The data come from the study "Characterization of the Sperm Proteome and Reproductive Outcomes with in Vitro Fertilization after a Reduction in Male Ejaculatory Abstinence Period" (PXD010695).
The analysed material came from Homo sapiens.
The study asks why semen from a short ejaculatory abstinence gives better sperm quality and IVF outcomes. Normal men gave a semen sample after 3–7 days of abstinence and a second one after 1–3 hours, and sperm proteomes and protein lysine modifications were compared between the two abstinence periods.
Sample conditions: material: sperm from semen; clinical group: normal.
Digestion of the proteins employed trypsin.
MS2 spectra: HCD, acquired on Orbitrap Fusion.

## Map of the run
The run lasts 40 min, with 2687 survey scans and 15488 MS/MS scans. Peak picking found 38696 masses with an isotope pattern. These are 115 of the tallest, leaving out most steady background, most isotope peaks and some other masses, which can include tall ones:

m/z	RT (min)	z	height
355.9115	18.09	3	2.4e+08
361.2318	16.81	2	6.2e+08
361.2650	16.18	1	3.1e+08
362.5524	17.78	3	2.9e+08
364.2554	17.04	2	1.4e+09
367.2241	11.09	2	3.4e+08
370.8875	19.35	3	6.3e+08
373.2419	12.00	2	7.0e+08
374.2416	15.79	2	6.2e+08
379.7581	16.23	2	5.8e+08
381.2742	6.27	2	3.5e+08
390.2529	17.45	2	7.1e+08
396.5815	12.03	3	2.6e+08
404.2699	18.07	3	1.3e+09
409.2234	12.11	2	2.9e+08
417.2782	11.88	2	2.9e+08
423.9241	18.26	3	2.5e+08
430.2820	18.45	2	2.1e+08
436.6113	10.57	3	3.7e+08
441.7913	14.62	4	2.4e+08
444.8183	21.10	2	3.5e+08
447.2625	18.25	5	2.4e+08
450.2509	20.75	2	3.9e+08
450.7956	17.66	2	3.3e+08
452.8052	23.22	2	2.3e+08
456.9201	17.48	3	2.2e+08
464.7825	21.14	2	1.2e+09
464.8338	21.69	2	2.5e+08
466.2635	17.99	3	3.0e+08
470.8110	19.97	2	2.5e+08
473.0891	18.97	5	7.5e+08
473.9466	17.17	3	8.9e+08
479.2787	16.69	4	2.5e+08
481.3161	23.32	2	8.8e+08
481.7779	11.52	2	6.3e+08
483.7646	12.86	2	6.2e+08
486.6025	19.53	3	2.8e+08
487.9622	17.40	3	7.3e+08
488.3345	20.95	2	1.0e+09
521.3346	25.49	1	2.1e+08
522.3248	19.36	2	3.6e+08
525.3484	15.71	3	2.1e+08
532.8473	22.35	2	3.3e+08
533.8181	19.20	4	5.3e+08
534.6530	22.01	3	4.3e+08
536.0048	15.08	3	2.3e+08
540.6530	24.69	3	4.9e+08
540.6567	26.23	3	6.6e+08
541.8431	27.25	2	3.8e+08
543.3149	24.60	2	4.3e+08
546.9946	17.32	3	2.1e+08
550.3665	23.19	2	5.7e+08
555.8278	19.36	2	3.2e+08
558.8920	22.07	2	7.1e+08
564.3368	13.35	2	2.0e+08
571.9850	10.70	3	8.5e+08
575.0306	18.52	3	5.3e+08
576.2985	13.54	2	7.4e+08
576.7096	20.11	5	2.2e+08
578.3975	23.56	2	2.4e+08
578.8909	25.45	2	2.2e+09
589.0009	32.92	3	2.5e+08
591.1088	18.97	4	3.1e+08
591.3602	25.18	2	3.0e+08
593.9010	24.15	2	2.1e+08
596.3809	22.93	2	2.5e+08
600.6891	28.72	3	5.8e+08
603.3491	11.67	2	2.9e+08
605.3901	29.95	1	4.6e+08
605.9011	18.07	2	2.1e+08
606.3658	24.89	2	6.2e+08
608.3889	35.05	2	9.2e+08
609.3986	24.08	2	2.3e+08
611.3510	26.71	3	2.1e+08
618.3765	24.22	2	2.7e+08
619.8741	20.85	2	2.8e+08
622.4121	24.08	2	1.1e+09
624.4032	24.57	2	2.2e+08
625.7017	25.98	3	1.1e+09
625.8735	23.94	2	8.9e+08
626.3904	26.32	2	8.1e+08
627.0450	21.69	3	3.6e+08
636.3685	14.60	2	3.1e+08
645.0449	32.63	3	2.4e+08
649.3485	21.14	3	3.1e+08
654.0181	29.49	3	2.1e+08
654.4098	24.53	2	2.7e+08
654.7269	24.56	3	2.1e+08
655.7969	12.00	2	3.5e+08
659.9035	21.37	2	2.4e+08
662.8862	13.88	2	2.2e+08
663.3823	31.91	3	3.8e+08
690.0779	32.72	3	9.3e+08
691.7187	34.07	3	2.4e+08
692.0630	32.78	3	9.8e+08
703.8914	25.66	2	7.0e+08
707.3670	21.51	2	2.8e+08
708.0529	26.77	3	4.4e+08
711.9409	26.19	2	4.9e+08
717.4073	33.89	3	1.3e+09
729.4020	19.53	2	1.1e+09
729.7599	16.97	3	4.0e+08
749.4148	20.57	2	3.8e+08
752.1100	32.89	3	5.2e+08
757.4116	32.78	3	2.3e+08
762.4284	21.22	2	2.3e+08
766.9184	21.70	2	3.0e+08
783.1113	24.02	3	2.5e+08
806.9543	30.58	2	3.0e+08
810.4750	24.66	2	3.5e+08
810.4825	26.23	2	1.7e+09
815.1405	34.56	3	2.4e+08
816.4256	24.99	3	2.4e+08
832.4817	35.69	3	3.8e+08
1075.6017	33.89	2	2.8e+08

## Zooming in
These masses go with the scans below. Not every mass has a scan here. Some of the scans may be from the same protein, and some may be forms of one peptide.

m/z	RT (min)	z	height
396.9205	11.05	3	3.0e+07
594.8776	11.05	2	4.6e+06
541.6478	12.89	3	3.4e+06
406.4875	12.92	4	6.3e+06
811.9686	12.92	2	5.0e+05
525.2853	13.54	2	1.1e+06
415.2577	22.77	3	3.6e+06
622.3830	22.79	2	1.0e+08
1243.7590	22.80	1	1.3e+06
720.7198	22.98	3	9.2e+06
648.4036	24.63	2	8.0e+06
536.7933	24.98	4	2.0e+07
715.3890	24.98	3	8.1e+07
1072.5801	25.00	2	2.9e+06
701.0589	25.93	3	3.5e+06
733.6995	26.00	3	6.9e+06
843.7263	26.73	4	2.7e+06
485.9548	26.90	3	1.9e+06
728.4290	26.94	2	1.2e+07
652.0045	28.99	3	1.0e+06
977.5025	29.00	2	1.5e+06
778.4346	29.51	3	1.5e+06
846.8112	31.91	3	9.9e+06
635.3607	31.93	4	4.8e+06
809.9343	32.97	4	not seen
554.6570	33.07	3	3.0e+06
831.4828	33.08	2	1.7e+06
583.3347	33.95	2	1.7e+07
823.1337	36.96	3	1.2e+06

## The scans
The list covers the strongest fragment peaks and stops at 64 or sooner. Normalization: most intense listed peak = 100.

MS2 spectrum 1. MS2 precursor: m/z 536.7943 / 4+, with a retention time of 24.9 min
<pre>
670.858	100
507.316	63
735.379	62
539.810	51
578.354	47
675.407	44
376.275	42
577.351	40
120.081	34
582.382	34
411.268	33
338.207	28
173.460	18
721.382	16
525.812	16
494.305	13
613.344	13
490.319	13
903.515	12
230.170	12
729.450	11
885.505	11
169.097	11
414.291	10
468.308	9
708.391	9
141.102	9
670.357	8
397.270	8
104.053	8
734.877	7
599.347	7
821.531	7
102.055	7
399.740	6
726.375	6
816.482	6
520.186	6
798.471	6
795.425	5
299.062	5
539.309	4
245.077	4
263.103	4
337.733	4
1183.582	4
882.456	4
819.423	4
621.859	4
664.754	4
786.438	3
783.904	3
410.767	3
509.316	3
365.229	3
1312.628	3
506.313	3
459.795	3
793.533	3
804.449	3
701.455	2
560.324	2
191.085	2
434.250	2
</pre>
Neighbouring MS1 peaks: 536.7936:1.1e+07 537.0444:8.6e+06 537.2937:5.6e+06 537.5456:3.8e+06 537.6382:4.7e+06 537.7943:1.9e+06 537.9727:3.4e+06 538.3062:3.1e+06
Assigned peaks:
376.275 y1
507.316 y2
578.354 y3
675.407 y4
338.207 y4^2
804.449 y5
337.733 b2^2
821.531 b3
411.268 b3^2
459.795 b4^2
539.810 b5^2
613.344 b6^2
670.858 b7^2
735.379 b8^2
783.904 b9^2
819.423 b10^2
786.438 y5-H2O
726.375 b8-H2O^2
793.533 a3
141.102 internal PA-CO
169.097 internal PA
245.077 internal DE
263.103 internal FD
520.186 internal PC(cam)FD
102.055 imm. E
104.053 imm. M
120.081 imm. F
230.170 intact tag
Sequence: (tmt)-K(tmt)SFPC(cam)FDEPAMK(tmt)
Assignment confidence: almost certain
Source protein: Aminopeptidase N (ANPEP, P15144)

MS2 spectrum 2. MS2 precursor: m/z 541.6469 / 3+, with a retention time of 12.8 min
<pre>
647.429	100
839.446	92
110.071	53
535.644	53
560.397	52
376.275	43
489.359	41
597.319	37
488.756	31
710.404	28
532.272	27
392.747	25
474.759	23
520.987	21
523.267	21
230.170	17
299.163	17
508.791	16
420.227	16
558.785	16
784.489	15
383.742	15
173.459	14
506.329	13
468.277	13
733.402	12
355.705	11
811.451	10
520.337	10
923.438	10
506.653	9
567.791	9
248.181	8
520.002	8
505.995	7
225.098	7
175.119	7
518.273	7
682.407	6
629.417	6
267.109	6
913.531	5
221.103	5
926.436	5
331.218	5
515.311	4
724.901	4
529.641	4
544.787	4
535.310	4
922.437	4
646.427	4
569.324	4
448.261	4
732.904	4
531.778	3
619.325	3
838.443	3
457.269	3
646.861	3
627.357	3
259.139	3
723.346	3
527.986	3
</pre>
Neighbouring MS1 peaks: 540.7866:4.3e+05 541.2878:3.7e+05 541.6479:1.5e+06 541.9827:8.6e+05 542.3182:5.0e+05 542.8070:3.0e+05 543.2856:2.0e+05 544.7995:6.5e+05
Assigned peaks:
376.275 y1
489.359 y2
560.397 y3
647.429 y4
784.489 y5
392.747 y5^2
913.531 y6
457.269 y6^2
646.861 y9^2
331.218 b1
468.277 b2
597.319 b3
299.163 b3^2
710.404 b4
355.705 b4^2
839.446 b5
420.227 b5^2
488.756 b6^2
532.272 b7^2
567.791 b8^2
629.417 y4-H2O
383.742 y5-H2O^2
448.261 y6-H2O^2
523.267 b7-H2O^2
558.785 b8-H2O^2
569.324 a3
682.407 a4
811.451 a5
535.644 prec-H2O^3
225.098 internal HS
267.109 internal HE
110.071 imm. H
230.170 intact tag
Sequence: (tmt)-THELEHSAIK(tmt)
Assignment confidence: almost certain
Source protein: Isoform 3 of Phosphorylase b kinase regulatory subunit beta (PHKB, Q93100-3) (or a close relative)

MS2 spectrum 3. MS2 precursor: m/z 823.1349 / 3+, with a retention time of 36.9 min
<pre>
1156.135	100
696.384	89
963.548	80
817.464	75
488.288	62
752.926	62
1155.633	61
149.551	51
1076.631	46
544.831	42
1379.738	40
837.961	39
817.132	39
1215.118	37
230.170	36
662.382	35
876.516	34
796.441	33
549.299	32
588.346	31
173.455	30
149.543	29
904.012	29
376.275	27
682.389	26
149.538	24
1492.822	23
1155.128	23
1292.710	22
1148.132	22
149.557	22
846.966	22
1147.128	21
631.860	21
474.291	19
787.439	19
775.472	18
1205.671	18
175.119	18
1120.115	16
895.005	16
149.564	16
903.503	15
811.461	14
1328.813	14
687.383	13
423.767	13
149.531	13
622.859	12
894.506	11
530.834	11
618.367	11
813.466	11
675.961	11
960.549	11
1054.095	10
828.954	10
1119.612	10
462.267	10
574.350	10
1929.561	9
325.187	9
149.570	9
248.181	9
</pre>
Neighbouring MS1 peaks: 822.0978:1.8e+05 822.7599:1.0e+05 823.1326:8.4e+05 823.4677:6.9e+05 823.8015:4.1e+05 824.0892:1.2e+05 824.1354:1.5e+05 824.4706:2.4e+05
Assigned peaks:
175.119 y1
462.267 y4
549.299 y5
662.382 y6
775.472 y7
876.516 y8
963.548 y9
1076.631 y10
1205.671 y11
1292.710 y12
1379.738 y13
1492.822 y14
1054.095 y17^2
423.767 b3^2
488.288 b4^2
544.831 b5^2
588.346 b6^2
631.860 b7^2
696.384 b8^2
752.926 b9^2
796.441 b10^2
846.966 b11^2
903.503 b12^2
622.859 b7-H2O^2
687.383 b8-H2O^2
787.439 b10-H2O^2
837.961 b11-H2O^2
894.506 b12-H2O^2
817.132 prec-H2O^3
817.464 prec-NH3^3
230.170 intact tag
895.005 b12-H2O^2 iso1
904.012 b12^2 iso1
Sequence: (tmt)-MK(tmt)QELSSELSTLLSSLSR
Assignment confidence: almost certain
Source protein: Nucleoporin NUP188 (NUP188, Q5SRE5)

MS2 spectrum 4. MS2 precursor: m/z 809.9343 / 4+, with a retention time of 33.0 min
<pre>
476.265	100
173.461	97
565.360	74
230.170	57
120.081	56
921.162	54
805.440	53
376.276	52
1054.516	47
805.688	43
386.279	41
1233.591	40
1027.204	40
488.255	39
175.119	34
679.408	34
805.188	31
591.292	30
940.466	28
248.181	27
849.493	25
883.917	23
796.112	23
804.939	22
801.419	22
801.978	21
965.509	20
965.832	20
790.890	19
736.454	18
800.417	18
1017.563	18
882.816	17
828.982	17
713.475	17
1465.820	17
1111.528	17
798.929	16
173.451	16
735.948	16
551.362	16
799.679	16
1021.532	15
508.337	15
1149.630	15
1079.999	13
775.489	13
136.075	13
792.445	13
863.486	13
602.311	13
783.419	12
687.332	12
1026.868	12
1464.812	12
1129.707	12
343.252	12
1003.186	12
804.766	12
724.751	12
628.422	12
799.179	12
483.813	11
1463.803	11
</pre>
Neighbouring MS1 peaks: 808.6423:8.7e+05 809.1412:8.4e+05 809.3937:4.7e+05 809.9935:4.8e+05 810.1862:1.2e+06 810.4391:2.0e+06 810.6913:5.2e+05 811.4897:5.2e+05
Assigned peaks:
175.119 y1
476.265 y4
591.292 y5
488.255 y8^2
602.311 y10^2
790.890 y13^2
883.917 y15^2
940.466 y16^2
1054.516 y18^2
1111.528 y19^2
1233.591 y21^2
965.509 y23^3
343.252 b1
386.279 b3^2
508.337 b5^2
1129.707 b6
565.360 b6^2
679.408 b8^2
735.948 b9^2
828.982 b11^2
1017.563 b14^2
882.816 b19^3
921.162 b20^3
1021.532 b23^3
805.440 prec-H2O^4
805.688 prec-NH3^4
120.081 imm. F
230.170 intact tag
736.454 b9^2 iso1
Sequence: (tmt)-IAK(tmt)PFNPMLGETFELDRLDDMGLR
Assignment confidence: almost certain
Source protein: Oxysterol-binding protein 2 (OSBP2, Q969R2)

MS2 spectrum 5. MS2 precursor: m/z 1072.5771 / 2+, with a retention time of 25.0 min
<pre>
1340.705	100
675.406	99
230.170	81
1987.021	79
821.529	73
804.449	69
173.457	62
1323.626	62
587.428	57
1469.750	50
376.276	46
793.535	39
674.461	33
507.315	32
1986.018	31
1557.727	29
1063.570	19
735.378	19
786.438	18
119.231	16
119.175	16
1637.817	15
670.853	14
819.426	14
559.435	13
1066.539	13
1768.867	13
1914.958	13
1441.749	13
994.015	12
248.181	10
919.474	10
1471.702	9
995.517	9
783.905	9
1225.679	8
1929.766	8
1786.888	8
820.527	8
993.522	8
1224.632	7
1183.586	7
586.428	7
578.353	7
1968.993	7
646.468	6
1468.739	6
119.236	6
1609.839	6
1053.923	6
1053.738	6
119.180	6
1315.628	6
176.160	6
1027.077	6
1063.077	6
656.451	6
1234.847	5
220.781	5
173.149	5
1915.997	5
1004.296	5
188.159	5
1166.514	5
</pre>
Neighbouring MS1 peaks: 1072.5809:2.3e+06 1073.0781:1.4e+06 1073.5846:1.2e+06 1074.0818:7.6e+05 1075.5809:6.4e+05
The same neutral mass as scan 1, at another charge and at about the same time. Recurring here: that scan's b8^2, b9^2, b10^2, y1, y2, y3, y4 and y5.
Assigned peaks:
376.276 y1
507.315 y2
578.353 y3
675.406 y4
804.449 y5
919.474 y6
1066.539 y7
1323.626 y9
1557.727 y11
587.428 b1
674.461 b2
821.529 b3
1225.679 b6
1340.705 b7
670.853 b7^2
1469.750 b8
735.378 b8^2
783.905 b9^2
819.426 b10^2
1768.867 b11
786.438 y5-H2O
656.451 b2-H2O
559.435 a1
646.468 a2
793.535 a3
1441.749 a8
1063.570 prec-H2O^2
230.170 intact tag
Sequence: (tmt)-K(tmt)SFPC(cam)FDEPAMK(tmt)
Assignment confidence: almost certain
Source protein: Aminopeptidase N (ANPEP, P15144)

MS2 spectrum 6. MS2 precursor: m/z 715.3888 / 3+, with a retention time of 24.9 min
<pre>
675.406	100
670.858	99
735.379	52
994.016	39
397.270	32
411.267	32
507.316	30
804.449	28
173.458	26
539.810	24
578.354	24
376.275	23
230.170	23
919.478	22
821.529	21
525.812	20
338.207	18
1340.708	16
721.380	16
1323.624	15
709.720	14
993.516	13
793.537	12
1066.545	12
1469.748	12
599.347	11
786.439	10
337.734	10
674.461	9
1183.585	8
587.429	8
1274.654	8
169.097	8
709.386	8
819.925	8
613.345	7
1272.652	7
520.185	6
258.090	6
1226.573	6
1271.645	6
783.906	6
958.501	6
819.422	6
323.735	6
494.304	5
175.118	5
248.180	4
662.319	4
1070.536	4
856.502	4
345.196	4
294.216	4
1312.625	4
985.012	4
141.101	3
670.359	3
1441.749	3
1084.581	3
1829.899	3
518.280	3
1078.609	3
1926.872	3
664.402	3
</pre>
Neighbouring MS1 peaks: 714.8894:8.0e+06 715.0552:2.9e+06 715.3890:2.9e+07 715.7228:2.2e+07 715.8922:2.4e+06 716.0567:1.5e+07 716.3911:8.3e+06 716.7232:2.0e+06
Same neutral mass as scan 1, at another charge and at about the same time. Recurring here: scan 1's b9^2, b10^2, y1, y2, y3, y4, y4^2 and y5.
Assigned peaks:
376.275 y1
507.316 y2
578.354 y3
675.406 y4
338.207 y4^2
804.449 y5
919.478 y6
1066.545 y7
1226.573 y8
1323.624 y9
662.319 y9^2
587.429 b1
294.216 b1^2
674.461 b2
337.734 b2^2
821.529 b3
411.267 b3^2
1078.609 b5
539.810 b5^2
613.345 b6^2
1340.708 b7
670.858 b7^2
1469.748 b8
735.379 b8^2
783.906 b9^2
819.422 b10^2
786.439 y5-H2O
793.537 a3
1441.749 a8
709.386 prec-H2O^3
709.720 prec-NH3^3
141.101 internal PA-CO
169.097 internal PA
258.090 internal PC(cam)
520.185 internal PC(cam)FD
230.170 intact tag
819.925 b10^2 iso1
Sequence: (tmt)-K(tmt)SFPC(cam)FDEPAMK(tmt)
Assignment confidence: almost certain
Source protein: Aminopeptidase N (ANPEP, P15144)

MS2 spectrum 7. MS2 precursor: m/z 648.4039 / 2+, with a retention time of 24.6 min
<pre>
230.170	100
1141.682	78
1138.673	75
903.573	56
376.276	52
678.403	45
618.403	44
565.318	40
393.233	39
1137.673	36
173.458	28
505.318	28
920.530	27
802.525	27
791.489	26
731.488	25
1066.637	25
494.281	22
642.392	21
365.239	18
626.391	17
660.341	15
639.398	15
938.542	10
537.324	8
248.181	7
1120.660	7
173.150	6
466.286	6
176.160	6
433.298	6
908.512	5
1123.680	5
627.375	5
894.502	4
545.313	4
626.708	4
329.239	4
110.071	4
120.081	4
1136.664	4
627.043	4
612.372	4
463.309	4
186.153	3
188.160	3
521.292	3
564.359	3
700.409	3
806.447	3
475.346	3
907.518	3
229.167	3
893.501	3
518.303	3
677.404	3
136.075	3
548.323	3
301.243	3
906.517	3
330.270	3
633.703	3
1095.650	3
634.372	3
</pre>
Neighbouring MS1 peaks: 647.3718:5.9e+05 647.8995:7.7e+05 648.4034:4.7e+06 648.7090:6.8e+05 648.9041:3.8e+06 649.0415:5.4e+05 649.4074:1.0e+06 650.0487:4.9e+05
Assigned peaks:
376.276 y1
505.318 y2
618.403 y3
731.488 y4
802.525 y5
903.573 y6
393.233 b1
494.281 b2
565.318 b3
678.403 b4
791.489 b5
920.530 b6
365.239 a1
466.286 a2
537.324 a3
639.398 prec-H2O^2
136.075 imm. Y
230.170 intact tag
Sequence: (tmt)-YTAILEK(tmt)
Assignment confidence: almost certain
Source protein: Cilia- and flagella-associated protein 206 (CFAP206, Q8IYR0)

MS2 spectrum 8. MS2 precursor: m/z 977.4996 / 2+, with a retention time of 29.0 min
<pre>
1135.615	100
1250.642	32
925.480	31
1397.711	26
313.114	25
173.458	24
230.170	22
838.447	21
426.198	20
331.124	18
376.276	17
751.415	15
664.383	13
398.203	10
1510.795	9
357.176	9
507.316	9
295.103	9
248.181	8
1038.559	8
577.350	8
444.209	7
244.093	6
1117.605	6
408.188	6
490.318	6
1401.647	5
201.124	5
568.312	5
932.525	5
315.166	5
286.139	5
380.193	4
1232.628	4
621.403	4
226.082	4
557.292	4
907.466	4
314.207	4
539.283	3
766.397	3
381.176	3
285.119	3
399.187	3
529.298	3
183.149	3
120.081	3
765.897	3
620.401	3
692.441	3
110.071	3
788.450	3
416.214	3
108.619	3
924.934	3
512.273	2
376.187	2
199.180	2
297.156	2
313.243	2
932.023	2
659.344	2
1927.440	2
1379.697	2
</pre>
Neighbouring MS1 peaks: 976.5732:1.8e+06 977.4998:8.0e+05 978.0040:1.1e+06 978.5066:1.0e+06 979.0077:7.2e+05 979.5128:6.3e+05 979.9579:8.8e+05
Assigned peaks:
376.276 y1
490.318 y2
577.350 y3
664.383 y4
751.415 y5
838.447 y6
925.480 y7
1038.559 y8
1135.615 y9
568.312 y9^2
1250.642 y10
1397.711 y11
1510.795 y12
244.093 b2
331.124 b3
444.209 b4
557.292 b5
907.466 y7-H2O
1117.605 y9-H2O
1232.628 y10-H2O
1379.697 y11-H2O
226.082 b2-H2O
313.114 b3-H2O
426.198 b4-H2O
539.283 b5-H2O
416.214 a4
529.298 a5
201.124 internal SL
297.156 internal NSL-H2O
314.207 internal SLL
315.166 internal NSL
376.187 internal LFD
120.081 imm. F
230.170 intact tag
Sequence: ENSLLFDPLSSSSSNK(tmt)
Assignment confidence: almost certain
Source protein: Aminopeptidase N (ANPEP, P15144)

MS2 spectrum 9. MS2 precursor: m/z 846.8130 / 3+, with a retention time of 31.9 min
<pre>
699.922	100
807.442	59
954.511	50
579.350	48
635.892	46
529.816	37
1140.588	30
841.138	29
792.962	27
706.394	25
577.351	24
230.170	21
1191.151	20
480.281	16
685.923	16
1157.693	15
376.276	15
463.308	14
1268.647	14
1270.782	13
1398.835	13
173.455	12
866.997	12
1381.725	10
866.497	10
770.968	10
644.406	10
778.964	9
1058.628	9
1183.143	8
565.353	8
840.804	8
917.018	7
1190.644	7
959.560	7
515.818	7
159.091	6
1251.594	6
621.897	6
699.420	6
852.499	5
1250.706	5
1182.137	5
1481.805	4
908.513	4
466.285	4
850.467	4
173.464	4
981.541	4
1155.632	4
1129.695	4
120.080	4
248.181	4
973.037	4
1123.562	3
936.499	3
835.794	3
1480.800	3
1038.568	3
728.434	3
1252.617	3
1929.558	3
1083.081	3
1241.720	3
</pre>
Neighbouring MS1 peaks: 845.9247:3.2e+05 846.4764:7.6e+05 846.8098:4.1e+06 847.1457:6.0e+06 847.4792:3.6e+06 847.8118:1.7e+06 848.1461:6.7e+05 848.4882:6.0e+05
Assigned peaks:
376.276 y1
463.308 y2
577.351 y3
706.394 y4
807.442 y5
954.511 y6
1140.588 y7
1268.647 y8
1381.725 y9
1480.800 y10
959.560 b4
480.281 b4^2
1058.628 b5
529.816 b5^2
1157.693 b6
579.350 b6^2
1270.782 b7
635.892 b7^2
1398.835 b8
699.922 b8^2
792.962 b9^2
866.497 b10^2
917.018 b11^2
981.541 b12^2
1038.568 b13^2
936.499 y6-H2O
1123.562 y7-NH3
908.513 b11-NH3^2
1129.695 a6
840.804 prec-H2O^3
841.138 prec-NH3^3
120.080 imm. F
159.091 imm. W
230.170 intact tag
866.997 b10^2 iso1
1481.805 y10 iso1
Sequence: (tmt)-ENK(tmt)EVVLQWFTENSK(tmt)
Assignment confidence: almost certain
Source protein: Aminopeptidase N (ANPEP, P15144)

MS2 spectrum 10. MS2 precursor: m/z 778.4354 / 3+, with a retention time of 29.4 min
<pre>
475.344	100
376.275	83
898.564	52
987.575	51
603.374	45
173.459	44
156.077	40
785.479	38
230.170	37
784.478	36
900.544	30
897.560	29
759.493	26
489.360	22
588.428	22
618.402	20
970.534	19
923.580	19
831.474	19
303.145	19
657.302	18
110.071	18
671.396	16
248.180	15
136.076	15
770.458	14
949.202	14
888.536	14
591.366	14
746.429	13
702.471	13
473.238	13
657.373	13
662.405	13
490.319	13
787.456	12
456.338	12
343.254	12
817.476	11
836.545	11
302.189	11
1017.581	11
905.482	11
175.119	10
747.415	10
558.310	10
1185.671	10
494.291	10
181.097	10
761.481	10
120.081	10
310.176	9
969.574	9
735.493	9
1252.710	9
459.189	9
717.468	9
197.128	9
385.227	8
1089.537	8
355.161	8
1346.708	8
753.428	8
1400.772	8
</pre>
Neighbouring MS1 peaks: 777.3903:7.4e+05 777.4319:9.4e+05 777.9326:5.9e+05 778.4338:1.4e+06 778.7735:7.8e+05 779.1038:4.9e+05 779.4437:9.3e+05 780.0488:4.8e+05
Assigned peaks:
376.275 y1
475.344 y2
588.428 y3
702.471 y4
759.493 y5
888.536 y6
1017.581 y7
1346.708 y10
343.254 b1
456.338 b2
603.374 b3
787.456 b5
900.544 b6
987.575 b7
1185.671 b9
836.545 b6-CH4SO
923.580 b7-CH4SO
1252.710 b10-CH4SO
459.189 internal PTME
230.170 intact tag
Sequence: (tmt)-ILM(ox)PSLSPTMEEGNIVK(tmt)
Assignment confidence: almost certain
Source protein: Pyruvate dehydrogenase protein X component, mitochondrial (PDHX, O00330)

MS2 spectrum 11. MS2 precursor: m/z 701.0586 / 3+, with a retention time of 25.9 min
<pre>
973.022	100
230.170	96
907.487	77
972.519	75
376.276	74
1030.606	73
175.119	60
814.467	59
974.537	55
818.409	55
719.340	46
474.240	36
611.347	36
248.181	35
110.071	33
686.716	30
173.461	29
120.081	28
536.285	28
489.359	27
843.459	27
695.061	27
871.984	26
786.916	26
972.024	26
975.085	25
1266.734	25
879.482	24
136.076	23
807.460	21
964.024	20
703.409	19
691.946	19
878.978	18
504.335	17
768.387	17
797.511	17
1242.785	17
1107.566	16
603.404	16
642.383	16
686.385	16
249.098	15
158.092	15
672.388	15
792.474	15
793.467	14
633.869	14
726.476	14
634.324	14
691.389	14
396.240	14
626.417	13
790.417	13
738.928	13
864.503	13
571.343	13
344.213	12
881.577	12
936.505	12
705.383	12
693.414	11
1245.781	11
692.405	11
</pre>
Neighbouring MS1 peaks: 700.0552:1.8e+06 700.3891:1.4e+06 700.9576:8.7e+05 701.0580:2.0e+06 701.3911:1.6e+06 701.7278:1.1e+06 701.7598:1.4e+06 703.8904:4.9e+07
Assigned peaks:
175.119 y1
692.405 y6
1030.606 y9
642.383 y11^2
814.467 y15^2
871.984 y16^2
474.240 b2
719.340 b5
818.409 b6
536.285 b8^2
705.383 b11^2
786.916 b12^2
843.459 b13^2
878.978 b14^2
907.487 b15^2
964.024 b16^2
158.092 y1-NH3
1266.734 y11-NH3
633.869 y11-NH3^2
790.417 a6
695.061 prec-H2O^3
686.385 internal PQIYLA
136.076 imm. Y
230.170 intact tag
879.482 b14^2 iso1
Sequence: (tmt)-EDSTGVPRPQIYLAGLR
Assignment confidence: almost certain
Source protein: Cilia- and flagella-associated protein 206 (CFAP206, Q8IYR0)

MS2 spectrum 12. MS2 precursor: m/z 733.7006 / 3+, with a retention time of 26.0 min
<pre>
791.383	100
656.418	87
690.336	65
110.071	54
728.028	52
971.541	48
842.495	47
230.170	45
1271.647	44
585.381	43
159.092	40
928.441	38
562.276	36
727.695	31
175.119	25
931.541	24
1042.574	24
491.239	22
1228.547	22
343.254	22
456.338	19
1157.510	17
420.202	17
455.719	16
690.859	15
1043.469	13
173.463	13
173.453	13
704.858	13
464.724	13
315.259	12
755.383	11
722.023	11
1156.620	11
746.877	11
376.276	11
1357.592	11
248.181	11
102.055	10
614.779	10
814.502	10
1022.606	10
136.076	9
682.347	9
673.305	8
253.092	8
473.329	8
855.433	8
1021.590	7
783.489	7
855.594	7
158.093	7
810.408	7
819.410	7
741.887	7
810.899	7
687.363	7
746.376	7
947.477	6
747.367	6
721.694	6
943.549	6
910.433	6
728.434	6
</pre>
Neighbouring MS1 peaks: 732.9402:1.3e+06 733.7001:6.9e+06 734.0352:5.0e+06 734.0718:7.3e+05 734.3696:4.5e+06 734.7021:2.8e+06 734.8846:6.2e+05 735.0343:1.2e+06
Assigned peaks:
175.119 y1
420.202 y4
491.239 y5
562.276 y6
690.336 y7
791.383 y8
928.441 y9
464.724 y9^2
1043.469 y10
1157.510 y11
1228.547 y12
614.779 y12^2
1357.592 y13
343.254 b1
456.338 b2
585.381 b3
656.418 b4
842.495 b5
971.541 b6
1042.574 b7
1156.620 b8
1271.647 b9
704.858 b10^2
755.383 b11^2
819.410 b12^2
947.477 b16^2
158.093 y1-NH3
673.305 y7-NH3
910.433 y9-H2O
455.719 y9-H2O^2
746.376 b11-H2O^2
810.408 b12-H2O^2
810.899 b12-NH3^2
315.259 a1
814.502 a5
943.549 a6
727.695 prec-H2O^3
728.028 prec-NH3^3
253.092 internal DH
102.055 imm. E
110.071 imm. H
159.092 imm. W
230.170 intact tag
746.877 b11-H2O^2 iso1
Sequence: (tmt)-ILEAWEANDHTQAAGGMR
Assignment confidence: almost certain
Source protein: Serine/threonine-protein phosphatase 6 regulatory subunit 2 (PPP6R2, O75170)

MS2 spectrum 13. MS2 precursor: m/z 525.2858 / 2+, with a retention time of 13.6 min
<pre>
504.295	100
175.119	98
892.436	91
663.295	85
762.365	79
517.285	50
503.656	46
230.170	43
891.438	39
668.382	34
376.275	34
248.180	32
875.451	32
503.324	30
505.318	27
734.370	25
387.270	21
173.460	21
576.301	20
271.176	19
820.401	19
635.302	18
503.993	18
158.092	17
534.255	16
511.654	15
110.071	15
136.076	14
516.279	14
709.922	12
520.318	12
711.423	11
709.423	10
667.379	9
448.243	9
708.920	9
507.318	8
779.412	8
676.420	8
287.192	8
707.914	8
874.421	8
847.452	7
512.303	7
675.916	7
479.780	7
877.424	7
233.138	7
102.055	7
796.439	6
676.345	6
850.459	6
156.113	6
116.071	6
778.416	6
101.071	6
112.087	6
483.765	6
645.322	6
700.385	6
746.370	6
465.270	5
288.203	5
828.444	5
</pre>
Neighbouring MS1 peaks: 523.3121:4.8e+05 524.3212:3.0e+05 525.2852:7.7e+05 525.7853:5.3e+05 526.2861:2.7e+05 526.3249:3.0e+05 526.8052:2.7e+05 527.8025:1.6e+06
Assigned peaks:
175.119 y1
288.203 y2
387.270 y3
676.345 y5
287.192 b1
534.255 b3
663.295 b4
762.365 b5
875.451 b6
158.092 y1-NH3
271.176 y2-NH3
635.302 a4
734.370 a5
847.452 a6
516.279 prec-H2O^2
102.055 imm. E
112.087 imm. R-NH3
230.170 intact tag
Sequence: (tmt)-GSC(cam)EVLR
Assignment confidence: almost certain
Source protein: Cyclic nucleotide-binding domain-containing protein 2 (CNBD2, Q96M20)

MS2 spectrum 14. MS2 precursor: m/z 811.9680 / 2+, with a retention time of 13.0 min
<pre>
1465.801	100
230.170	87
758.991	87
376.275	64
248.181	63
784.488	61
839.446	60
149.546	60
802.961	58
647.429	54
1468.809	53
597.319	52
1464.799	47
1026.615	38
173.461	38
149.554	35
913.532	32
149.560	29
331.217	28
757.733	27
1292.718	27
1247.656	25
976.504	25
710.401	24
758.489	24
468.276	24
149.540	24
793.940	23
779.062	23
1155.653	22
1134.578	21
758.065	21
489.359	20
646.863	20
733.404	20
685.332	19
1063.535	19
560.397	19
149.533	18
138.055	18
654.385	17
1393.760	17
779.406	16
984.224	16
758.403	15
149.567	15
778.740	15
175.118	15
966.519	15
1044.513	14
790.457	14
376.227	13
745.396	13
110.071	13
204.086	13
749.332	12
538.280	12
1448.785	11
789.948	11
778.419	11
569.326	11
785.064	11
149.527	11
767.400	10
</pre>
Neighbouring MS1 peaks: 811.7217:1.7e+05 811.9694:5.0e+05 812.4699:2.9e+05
The same neutral mass as scan 2, in a different charge state and at about the same time. The peaks in common include scan 2's b5, y1, y2, y3, y4, y5, y6 and y9^2.
Assigned peaks:
376.275 y1
489.359 y2
560.397 y3
647.429 y4
784.488 y5
913.532 y6
1026.615 y7
1155.653 y8
1292.718 y9
646.863 y9^2
331.217 b1
468.276 b2
597.319 b3
710.401 b4
839.446 b5
976.504 b6
1063.535 b7
1134.578 b8
1247.656 b9
569.326 a3
802.961 prec-H2O^2
110.071 imm. H
230.170 intact tag
Sequence: (tmt)-THELEHSAIK(tmt)
Assignment confidence: almost certain
Source protein: Isoform 3 of Phosphorylase b kinase regulatory subunit beta (PHKB, Q93100-3) (or a close relative)

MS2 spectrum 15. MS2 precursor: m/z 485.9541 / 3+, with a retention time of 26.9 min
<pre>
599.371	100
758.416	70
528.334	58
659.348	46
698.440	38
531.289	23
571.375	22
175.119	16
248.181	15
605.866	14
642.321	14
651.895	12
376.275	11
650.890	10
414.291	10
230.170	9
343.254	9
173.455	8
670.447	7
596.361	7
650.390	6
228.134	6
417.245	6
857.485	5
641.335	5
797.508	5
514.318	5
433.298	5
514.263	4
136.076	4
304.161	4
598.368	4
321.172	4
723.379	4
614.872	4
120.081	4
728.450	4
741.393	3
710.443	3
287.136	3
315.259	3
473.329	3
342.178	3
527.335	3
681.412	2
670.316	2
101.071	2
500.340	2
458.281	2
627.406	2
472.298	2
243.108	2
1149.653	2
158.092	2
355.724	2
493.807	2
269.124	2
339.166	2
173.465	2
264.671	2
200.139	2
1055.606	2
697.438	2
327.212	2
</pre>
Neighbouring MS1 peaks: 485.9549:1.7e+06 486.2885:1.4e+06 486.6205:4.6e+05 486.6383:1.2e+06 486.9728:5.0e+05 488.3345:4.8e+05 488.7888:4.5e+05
Assigned peaks:
175.119 y1
304.161 y2
417.245 y3
531.289 y4
659.348 y5
758.416 y6
857.485 y7
343.254 b1
414.291 b2
528.334 b3
599.371 b4
698.440 b5
797.508 b6
158.092 y1-NH3
287.136 y2-NH3
514.263 y4-NH3
641.335 y5-H2O
642.321 y5-NH3
321.172 y5-H2O^2
741.393 y6-NH3
681.412 b5-NH3
315.259 a1
500.340 a3
571.375 a4
670.447 a5
200.139 internal VQ-CO
228.134 internal VQ
243.108 internal QN
342.178 internal VQN
101.071 imm. Q
230.170 intact tag
Sequence: (tmt)-IANAVVQNLER
Assignment confidence: almost certain
Source protein: Serine/threonine-protein phosphatase 6 regulatory subunit 2 (PPP6R2, O75170)

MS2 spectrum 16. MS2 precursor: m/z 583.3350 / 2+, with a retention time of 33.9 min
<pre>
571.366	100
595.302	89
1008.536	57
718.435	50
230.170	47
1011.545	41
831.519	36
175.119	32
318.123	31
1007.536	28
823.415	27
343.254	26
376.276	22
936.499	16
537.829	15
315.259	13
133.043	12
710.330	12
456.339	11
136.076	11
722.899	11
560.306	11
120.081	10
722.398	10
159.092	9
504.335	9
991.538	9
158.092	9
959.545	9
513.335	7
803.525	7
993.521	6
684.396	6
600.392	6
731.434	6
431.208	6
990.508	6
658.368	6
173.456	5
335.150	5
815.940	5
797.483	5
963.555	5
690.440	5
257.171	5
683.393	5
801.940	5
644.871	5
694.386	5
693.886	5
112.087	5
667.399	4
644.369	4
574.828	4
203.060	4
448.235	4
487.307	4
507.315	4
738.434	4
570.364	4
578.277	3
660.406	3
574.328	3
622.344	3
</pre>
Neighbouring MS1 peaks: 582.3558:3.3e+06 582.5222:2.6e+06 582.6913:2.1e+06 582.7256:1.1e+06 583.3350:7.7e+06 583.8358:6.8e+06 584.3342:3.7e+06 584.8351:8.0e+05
Assigned peaks:
175.119 y1
335.150 y2
448.235 y3
595.302 y4
710.330 y5
823.415 y6
343.254 b1
456.339 b2
571.366 b3
718.435 b4
831.519 b5
158.092 y1-NH3
318.123 y2-NH3
431.208 y3-NH3
578.277 y4-NH3
315.259 a1
690.440 a4
803.525 a5
574.328 prec-H2O^2
112.087 imm. R-NH3
120.081 imm. F
133.043 imm. C(cam)
230.170 intact tag
574.828 prec-H2O^2 iso1
Sequence: (tmt)-LLDFLC(cam)R
Assignment confidence: highly likely
Source protein: Serine/threonine-protein phosphatase 6 regulatory subunit 2 (PPP6R2, O75170) (or a close relative)
Likely also present: (tmt)-SIIGMIDMFHK(tmt)/3 at m/z 584.00, with y1 376.276, y2 513.335, b4 600.392, y3 660.406, b5 731.434, b7 959.545

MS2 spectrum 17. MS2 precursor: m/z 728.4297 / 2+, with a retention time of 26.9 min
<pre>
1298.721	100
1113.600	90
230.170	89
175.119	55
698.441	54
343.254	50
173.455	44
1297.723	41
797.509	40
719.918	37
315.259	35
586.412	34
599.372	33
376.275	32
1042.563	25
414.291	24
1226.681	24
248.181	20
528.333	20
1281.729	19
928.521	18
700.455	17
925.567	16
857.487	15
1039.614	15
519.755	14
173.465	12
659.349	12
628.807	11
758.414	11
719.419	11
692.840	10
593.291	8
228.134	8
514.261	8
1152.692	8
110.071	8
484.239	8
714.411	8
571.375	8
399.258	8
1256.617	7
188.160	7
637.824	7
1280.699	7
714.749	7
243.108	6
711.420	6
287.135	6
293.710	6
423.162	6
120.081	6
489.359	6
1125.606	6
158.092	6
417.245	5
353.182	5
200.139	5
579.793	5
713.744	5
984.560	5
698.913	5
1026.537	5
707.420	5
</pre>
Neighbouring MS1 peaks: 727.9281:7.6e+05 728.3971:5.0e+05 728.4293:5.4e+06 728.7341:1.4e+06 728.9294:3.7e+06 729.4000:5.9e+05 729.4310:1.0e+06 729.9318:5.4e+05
The same neutral mass as scan 15, at another charge and at about the same time. The peaks in common include that scan's b4, b5, b6, y1, y3, y5, y6 and y7.
Assigned peaks:
175.119 y1
417.245 y3
659.349 y5
758.414 y6
857.487 y7
928.521 y8
1042.563 y9
1113.600 y10
343.254 b1
414.291 b2
528.333 b3
599.372 b4
698.441 b5
797.509 b6
925.567 b7
1039.614 b8
1152.692 b9
1281.729 b10
158.092 y1-NH3
287.135 y2-NH3
514.261 y4-NH3
315.259 a1
571.375 a4
719.419 prec-H2O^2
719.918 prec-NH3^2
200.139 internal VQ-CO
228.134 internal VQ
243.108 internal QN
230.170 intact tag
Sequence: (tmt)-IANAVVQNLER
Assignment confidence: almost certain
Source protein: Serine/threonine-protein phosphatase 6 regulatory subunit 2 (PPP6R2, O75170)

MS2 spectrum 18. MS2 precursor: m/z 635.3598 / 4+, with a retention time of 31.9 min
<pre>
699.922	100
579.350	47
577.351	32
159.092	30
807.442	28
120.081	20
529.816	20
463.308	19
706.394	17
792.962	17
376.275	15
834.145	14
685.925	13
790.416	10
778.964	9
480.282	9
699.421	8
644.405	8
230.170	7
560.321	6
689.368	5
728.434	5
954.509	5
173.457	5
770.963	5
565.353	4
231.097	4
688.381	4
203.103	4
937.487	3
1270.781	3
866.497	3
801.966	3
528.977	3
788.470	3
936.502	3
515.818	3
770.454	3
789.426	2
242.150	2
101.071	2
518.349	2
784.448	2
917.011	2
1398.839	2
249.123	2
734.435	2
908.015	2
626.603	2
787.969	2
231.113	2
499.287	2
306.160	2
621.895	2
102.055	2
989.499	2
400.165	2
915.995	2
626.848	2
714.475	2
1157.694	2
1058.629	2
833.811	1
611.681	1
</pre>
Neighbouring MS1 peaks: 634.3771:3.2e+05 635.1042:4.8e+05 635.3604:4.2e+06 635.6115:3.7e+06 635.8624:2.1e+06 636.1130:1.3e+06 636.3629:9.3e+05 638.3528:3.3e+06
The same neutral mass as scan 9, at another charge and at about the same time. Shared peaks include scan 9's b10^2, b11^2, y1, y2, y3, y4, y5 and y6.
Assigned peaks:
376.275 y1
463.308 y2
577.351 y3
706.394 y4
807.442 y5
954.509 y6
480.282 b4^2
1058.629 b5
529.816 b5^2
1157.694 b6
579.350 b6^2
1270.781 b7
1398.839 b8
699.922 b8^2
792.962 b9^2
866.497 b10^2
917.011 b11^2
560.321 y3-NH3
688.381 y4-H2O
689.368 y4-NH3
789.426 y5-H2O
790.416 y5-NH3
936.502 y6-H2O
937.487 y6-NH3
784.448 b9-NH3^2
908.015 b11-H2O^2
203.103 internal TE-CO
231.097 internal TE
231.113 internal FT-H2O
242.150 internal LQ
249.123 internal FT
101.071 imm. Q
102.055 imm. E
120.081 imm. F
159.092 imm. W
230.170 intact tag
Sequence: (tmt)-ENK(tmt)EVVLQWFTENSK(tmt)
Assignment confidence: almost certain
Source protein: Aminopeptidase N (ANPEP, P15144)

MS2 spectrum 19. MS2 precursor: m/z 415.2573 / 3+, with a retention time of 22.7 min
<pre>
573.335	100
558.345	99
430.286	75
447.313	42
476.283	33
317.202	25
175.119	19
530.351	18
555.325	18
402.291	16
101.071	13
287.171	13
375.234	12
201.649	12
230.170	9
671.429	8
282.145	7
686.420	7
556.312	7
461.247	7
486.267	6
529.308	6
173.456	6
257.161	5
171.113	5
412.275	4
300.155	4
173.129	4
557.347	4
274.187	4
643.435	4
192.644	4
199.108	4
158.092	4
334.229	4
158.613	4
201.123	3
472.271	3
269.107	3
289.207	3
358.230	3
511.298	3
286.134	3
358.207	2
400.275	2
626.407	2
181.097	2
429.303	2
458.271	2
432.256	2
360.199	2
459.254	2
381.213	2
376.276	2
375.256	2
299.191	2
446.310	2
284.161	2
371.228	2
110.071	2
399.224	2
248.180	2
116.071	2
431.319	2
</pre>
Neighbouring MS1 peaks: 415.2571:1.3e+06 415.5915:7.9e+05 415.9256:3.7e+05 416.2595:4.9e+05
Assigned peaks:
175.119 y1
274.187 y2
375.234 y3
476.283 y4
573.335 y5
287.171 y5^2
686.420 y6
317.202 b1
430.286 b2
558.345 b3
671.429 b4
158.092 y1-NH3
257.161 y2-NH3
358.207 y3-NH3
458.271 y4-H2O
459.254 y4-NH3
555.325 y5-H2O
556.312 y5-NH3
412.275 b2-H2O
289.207 a1
402.291 a2
530.351 a3
643.435 a4
171.113 internal PT-CO
173.129 internal TV-CO
181.097 internal PT-H2O
199.108 internal PT
201.123 internal TV
282.145 internal PTT-H2O
300.155 internal PTT
399.224 internal PTTV
101.071 imm. Q
230.170 intact tag
Sequence: (tmt)-SIQLPTTVR
Assignment confidence: almost certain
Source protein: Aminopeptidase N (ANPEP, P15144)

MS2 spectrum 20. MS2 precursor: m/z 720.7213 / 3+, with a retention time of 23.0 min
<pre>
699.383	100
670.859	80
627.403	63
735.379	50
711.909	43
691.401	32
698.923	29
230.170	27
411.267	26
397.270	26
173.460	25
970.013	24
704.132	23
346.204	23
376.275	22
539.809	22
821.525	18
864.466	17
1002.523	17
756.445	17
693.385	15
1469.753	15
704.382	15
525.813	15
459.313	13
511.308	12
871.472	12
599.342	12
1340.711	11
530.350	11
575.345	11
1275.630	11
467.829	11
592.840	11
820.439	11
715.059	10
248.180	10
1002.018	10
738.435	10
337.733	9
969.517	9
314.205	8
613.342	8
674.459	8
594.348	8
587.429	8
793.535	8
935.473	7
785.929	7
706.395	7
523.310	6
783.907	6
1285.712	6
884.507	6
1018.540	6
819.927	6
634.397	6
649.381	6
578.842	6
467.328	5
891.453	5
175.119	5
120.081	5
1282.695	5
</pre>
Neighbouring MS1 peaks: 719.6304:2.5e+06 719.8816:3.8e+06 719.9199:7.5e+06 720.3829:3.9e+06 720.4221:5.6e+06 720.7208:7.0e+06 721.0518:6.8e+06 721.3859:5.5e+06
Relative to scan 1, the neutral mass is about 15.99 Da heavier. The peaks in common include that scan's b3, b3^2, b5^2, b6^2, b7^2, b8^2, b9^2 and y1. Moved by the same mass, divided by the ion's charge: scan 1's y2 to 523.310, y3 to 594.348, y4 to 691.401, y4^2 to 346.204, y5 to 820.439.
Assigned peaks:
376.275 y1
523.310 y2
594.348 y3
691.401 y4
346.204 y4^2
820.439 y5
935.473 y6
587.429 b1
674.459 b2
337.733 b2^2
821.525 b3
411.267 b3^2
539.809 b5^2
613.342 b6^2
1340.711 b7
670.859 b7^2
1469.753 b8
735.379 b8^2
783.907 b9^2
459.313 y2-CH4SO
530.350 y3-CH4SO
627.403 y4-CH4SO
314.205 y4-CH4SO^2
756.445 y5-CH4SO
871.472 y6-CH4SO
1018.540 y7-CH4SO
1275.630 y9-CH4SO
793.535 a3
699.383 prec-CH4SO^3
120.081 imm. F
230.170 intact tag
Sequence: (tmt)-K(tmt)SFPC(cam)FDEPAM(ox)K(tmt)
Assignment confidence: almost certain
Source protein: Aminopeptidase N (ANPEP, P15144)

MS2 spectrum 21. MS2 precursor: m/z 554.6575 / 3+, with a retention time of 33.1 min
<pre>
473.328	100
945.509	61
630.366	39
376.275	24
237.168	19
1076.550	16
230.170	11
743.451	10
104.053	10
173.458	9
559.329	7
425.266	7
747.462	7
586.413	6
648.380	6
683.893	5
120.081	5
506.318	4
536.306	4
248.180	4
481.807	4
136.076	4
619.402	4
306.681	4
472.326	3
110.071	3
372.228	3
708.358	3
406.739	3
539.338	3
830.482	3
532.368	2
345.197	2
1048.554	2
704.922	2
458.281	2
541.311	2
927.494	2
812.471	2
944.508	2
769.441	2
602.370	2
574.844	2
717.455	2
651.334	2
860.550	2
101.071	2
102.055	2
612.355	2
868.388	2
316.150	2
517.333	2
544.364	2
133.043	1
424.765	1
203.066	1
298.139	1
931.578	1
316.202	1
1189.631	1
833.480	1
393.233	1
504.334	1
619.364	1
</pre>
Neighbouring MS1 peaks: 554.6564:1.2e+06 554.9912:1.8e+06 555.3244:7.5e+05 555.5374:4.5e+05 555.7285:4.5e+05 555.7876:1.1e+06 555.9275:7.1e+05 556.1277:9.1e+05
Assigned peaks:
376.275 y1
473.328 y2
237.168 y2^2
586.413 y3
717.455 y4
345.197 b1
458.281 b2
559.329 b3
630.366 b4
743.451 b5
830.482 b6
945.509 b7
1076.550 b8
1189.631 b9
612.355 b4-H2O
812.471 b6-H2O
927.494 b7-H2O
602.370 a4
1048.554 a8
203.066 internal SN(deam)
298.139 internal LSN(deam)-H2O
316.150 internal LSN(deam)
104.053 imm. M
230.170 intact tag
Sequence: (tmt)-DLTALSN(deam)MLPK(tmt)
Assignment confidence: almost certain
Source protein: Aminopeptidase N (ANPEP, P15144)

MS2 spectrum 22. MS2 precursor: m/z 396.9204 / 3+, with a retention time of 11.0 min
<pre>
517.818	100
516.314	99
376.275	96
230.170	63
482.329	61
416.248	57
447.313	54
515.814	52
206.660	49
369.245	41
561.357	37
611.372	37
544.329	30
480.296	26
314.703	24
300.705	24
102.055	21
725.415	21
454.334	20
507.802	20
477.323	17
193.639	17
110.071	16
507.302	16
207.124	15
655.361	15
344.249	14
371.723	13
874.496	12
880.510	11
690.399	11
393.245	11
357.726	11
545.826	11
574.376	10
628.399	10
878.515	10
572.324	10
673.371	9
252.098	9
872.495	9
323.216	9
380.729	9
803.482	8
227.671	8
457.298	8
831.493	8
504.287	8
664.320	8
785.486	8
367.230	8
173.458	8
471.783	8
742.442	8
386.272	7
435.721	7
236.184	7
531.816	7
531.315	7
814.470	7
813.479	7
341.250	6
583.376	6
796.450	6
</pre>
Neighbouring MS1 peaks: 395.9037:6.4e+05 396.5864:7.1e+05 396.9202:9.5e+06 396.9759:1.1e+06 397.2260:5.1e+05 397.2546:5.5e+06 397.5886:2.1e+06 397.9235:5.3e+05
Assigned peaks:
376.275 y1
447.313 y2
690.399 y5
803.482 y6
386.272 b1
193.639 b1^2
742.442 b5
371.723 b5^2
813.479 b6
673.371 y5-NH3
482.329 b2-NH3
725.415 b5-NH3
796.450 b6-NH3
785.486 a6
230.170 intact tag
Sequence: (tmt)-RLGDAAK(tmt)
Assignment confidence: highly likely
Source protein: E3 ubiquitin-protein ligase RNF130 (RNF130, Q86XS8) (or a close relative)

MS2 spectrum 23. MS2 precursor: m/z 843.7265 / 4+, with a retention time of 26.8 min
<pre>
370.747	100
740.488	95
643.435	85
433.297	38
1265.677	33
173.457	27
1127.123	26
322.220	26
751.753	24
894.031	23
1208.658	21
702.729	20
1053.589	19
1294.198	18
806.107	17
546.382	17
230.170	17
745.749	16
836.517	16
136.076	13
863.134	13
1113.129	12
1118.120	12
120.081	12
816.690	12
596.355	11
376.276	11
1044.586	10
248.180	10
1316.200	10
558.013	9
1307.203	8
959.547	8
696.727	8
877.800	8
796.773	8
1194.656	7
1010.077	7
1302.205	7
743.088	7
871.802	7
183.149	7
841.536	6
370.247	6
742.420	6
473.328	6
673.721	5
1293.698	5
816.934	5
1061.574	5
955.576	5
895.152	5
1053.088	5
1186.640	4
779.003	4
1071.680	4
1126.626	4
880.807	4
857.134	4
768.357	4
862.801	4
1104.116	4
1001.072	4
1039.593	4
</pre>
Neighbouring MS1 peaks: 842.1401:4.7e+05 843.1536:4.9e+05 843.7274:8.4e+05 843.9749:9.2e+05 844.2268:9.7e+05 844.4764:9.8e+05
Assigned peaks:
376.276 y1
433.297 y2
546.382 y3
643.435 y4
322.220 y4^2
740.488 y5
370.747 y5^2
841.536 y6
955.576 y7
1071.680 b5
779.003 b7^2
836.517 b8^2
558.013 b8^3
894.031 b9^2
596.355 b9^3
959.547 b10^2
1010.077 b11^2
673.721 b11^3
1053.589 b12^2
702.729 b12^3
1127.123 b13^2
751.753 b13^3
1208.658 b14^2
806.107 b14^3
1265.677 b15^2
1316.200 b16^2
877.800 b16^3
1001.072 b11-H2O^2
1044.586 b12-H2O^2
1118.120 b13-H2O^2
1307.203 b16-H2O^2
120.081 imm. F
136.076 imm. Y
230.170 intact tag
Sequence: (tmt)-LK(tmt)EIEK(tmt)QDDMTSFYNTPPLGK(tmt) with an M+1 precursor
Assignment confidence: almost certain
Source protein: Isoform 3 of Phosphorylase b kinase regulatory subunit beta (PHKB, Q93100-3) (or a close relative)

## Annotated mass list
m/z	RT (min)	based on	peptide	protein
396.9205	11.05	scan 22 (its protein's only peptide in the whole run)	(tmt)-RLGDAAK(tmt)	RNF130 (or a close relative) (rests on one peptide)
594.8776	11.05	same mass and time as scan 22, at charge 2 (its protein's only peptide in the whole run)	(tmt)-RLGDAAK(tmt)	RNF130 (or a close relative) (rests on one peptide)
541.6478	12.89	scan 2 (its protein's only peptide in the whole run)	(tmt)-THELEHSAIK(tmt)	PHKB (or a close relative) (rests on one peptide)
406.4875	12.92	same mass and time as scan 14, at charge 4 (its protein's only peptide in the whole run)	(tmt)-THELEHSAIK(tmt)	PHKB (or a close relative) (rests on one peptide)
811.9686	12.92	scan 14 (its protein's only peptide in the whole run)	(tmt)-THELEHSAIK(tmt)	PHKB (or a close relative) (rests on one peptide)
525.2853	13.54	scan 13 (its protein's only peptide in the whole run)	(tmt)-GSC(cam)EVLR	CNBD2 (rests on one peptide)
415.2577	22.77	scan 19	(tmt)-SIQLPTTVR	ANPEP
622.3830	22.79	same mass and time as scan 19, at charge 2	(tmt)-SIQLPTTVR	ANPEP
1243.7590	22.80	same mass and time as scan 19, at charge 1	(tmt)-SIQLPTTVR	ANPEP
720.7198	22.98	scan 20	(tmt)-K(tmt)SFPC(cam)FDEPAM(ox)K(tmt)	ANPEP
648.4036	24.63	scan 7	(tmt)-YTAILEK(tmt)	CFAP206
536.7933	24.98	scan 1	(tmt)-K(tmt)SFPC(cam)FDEPAMK(tmt)	ANPEP
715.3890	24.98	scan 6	(tmt)-K(tmt)SFPC(cam)FDEPAMK(tmt)	ANPEP
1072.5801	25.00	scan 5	(tmt)-K(tmt)SFPC(cam)FDEPAMK(tmt)	ANPEP
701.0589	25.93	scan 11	(tmt)-EDSTGVPRPQIYLAGLR	CFAP206
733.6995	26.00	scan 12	(tmt)-ILEAWEANDHTQAAGGMR	PPP6R2
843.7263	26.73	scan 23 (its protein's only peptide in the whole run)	(tmt)-LK(tmt)EIEK(tmt)QDDMTSFYNTPPLGK(tmt) with an M+1 precursor	PHKB (or a close relative) (rests on one peptide)
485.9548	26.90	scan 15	(tmt)-IANAVVQNLER	PPP6R2
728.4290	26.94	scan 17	(tmt)-IANAVVQNLER	PPP6R2
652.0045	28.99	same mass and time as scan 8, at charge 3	ENSLLFDPLSSSSSNK(tmt)	ANPEP
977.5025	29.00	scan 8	ENSLLFDPLSSSSSNK(tmt)	ANPEP
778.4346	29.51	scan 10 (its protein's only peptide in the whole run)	(tmt)-ILM(ox)PSLSPTMEEGNIVK(tmt)	PDHX (rests on one peptide)
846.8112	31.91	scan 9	(tmt)-ENK(tmt)EVVLQWFTENSK(tmt)	ANPEP
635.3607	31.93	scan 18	(tmt)-ENK(tmt)EVVLQWFTENSK(tmt)	ANPEP
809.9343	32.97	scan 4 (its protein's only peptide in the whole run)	(tmt)-IAK(tmt)PFNPMLGETFELDRLDDMGLR	OSBP2 (rests on one peptide)
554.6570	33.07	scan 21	(tmt)-DLTALSN(deam)MLPK(tmt)	ANPEP
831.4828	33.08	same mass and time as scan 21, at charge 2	(tmt)-DLTALSN(deam)MLPK(tmt)	ANPEP
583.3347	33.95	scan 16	(tmt)-LLDFLC(cam)R	PPP6R2 (or a close relative)
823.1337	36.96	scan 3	(tmt)-MK(tmt)QELSSELSTLLSSLSR	NUP188

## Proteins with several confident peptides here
- Scans 1, 5, 6, 8, 9, 18, 19, 20 and 21: 5 peptides of Aminopeptidase N (ANPEP, P15144). These scans cover residues 219-230, 242-252, 364-379, 529-537 and 953-967 of its 967 residues.
- Scans 2, 14 and 23: 2 peptides of Isoform 3 of Phosphorylase b kinase regulatory subunit beta (PHKB, Q93100-3). These scans cover residues 111-120 and 1042-1062 of its 1093 residues. Each could also come from a close relative.
- Scans 7 and 11: 2 peptides of Cilia- and flagella-associated protein 206 (CFAP206, Q8IYR0). These scans cover residues 240-246 and 585-601 of its 622 residues.
- Scans 12, 15, 16 and 17: 3 peptides of Serine/threonine-protein phosphatase 6 regulatory subunit 2 (PPP6R2, O75170). These scans cover residues 44-50, 456-473 and 483-493 of its 966 residues. 1 of the peptides could also come from a close relative.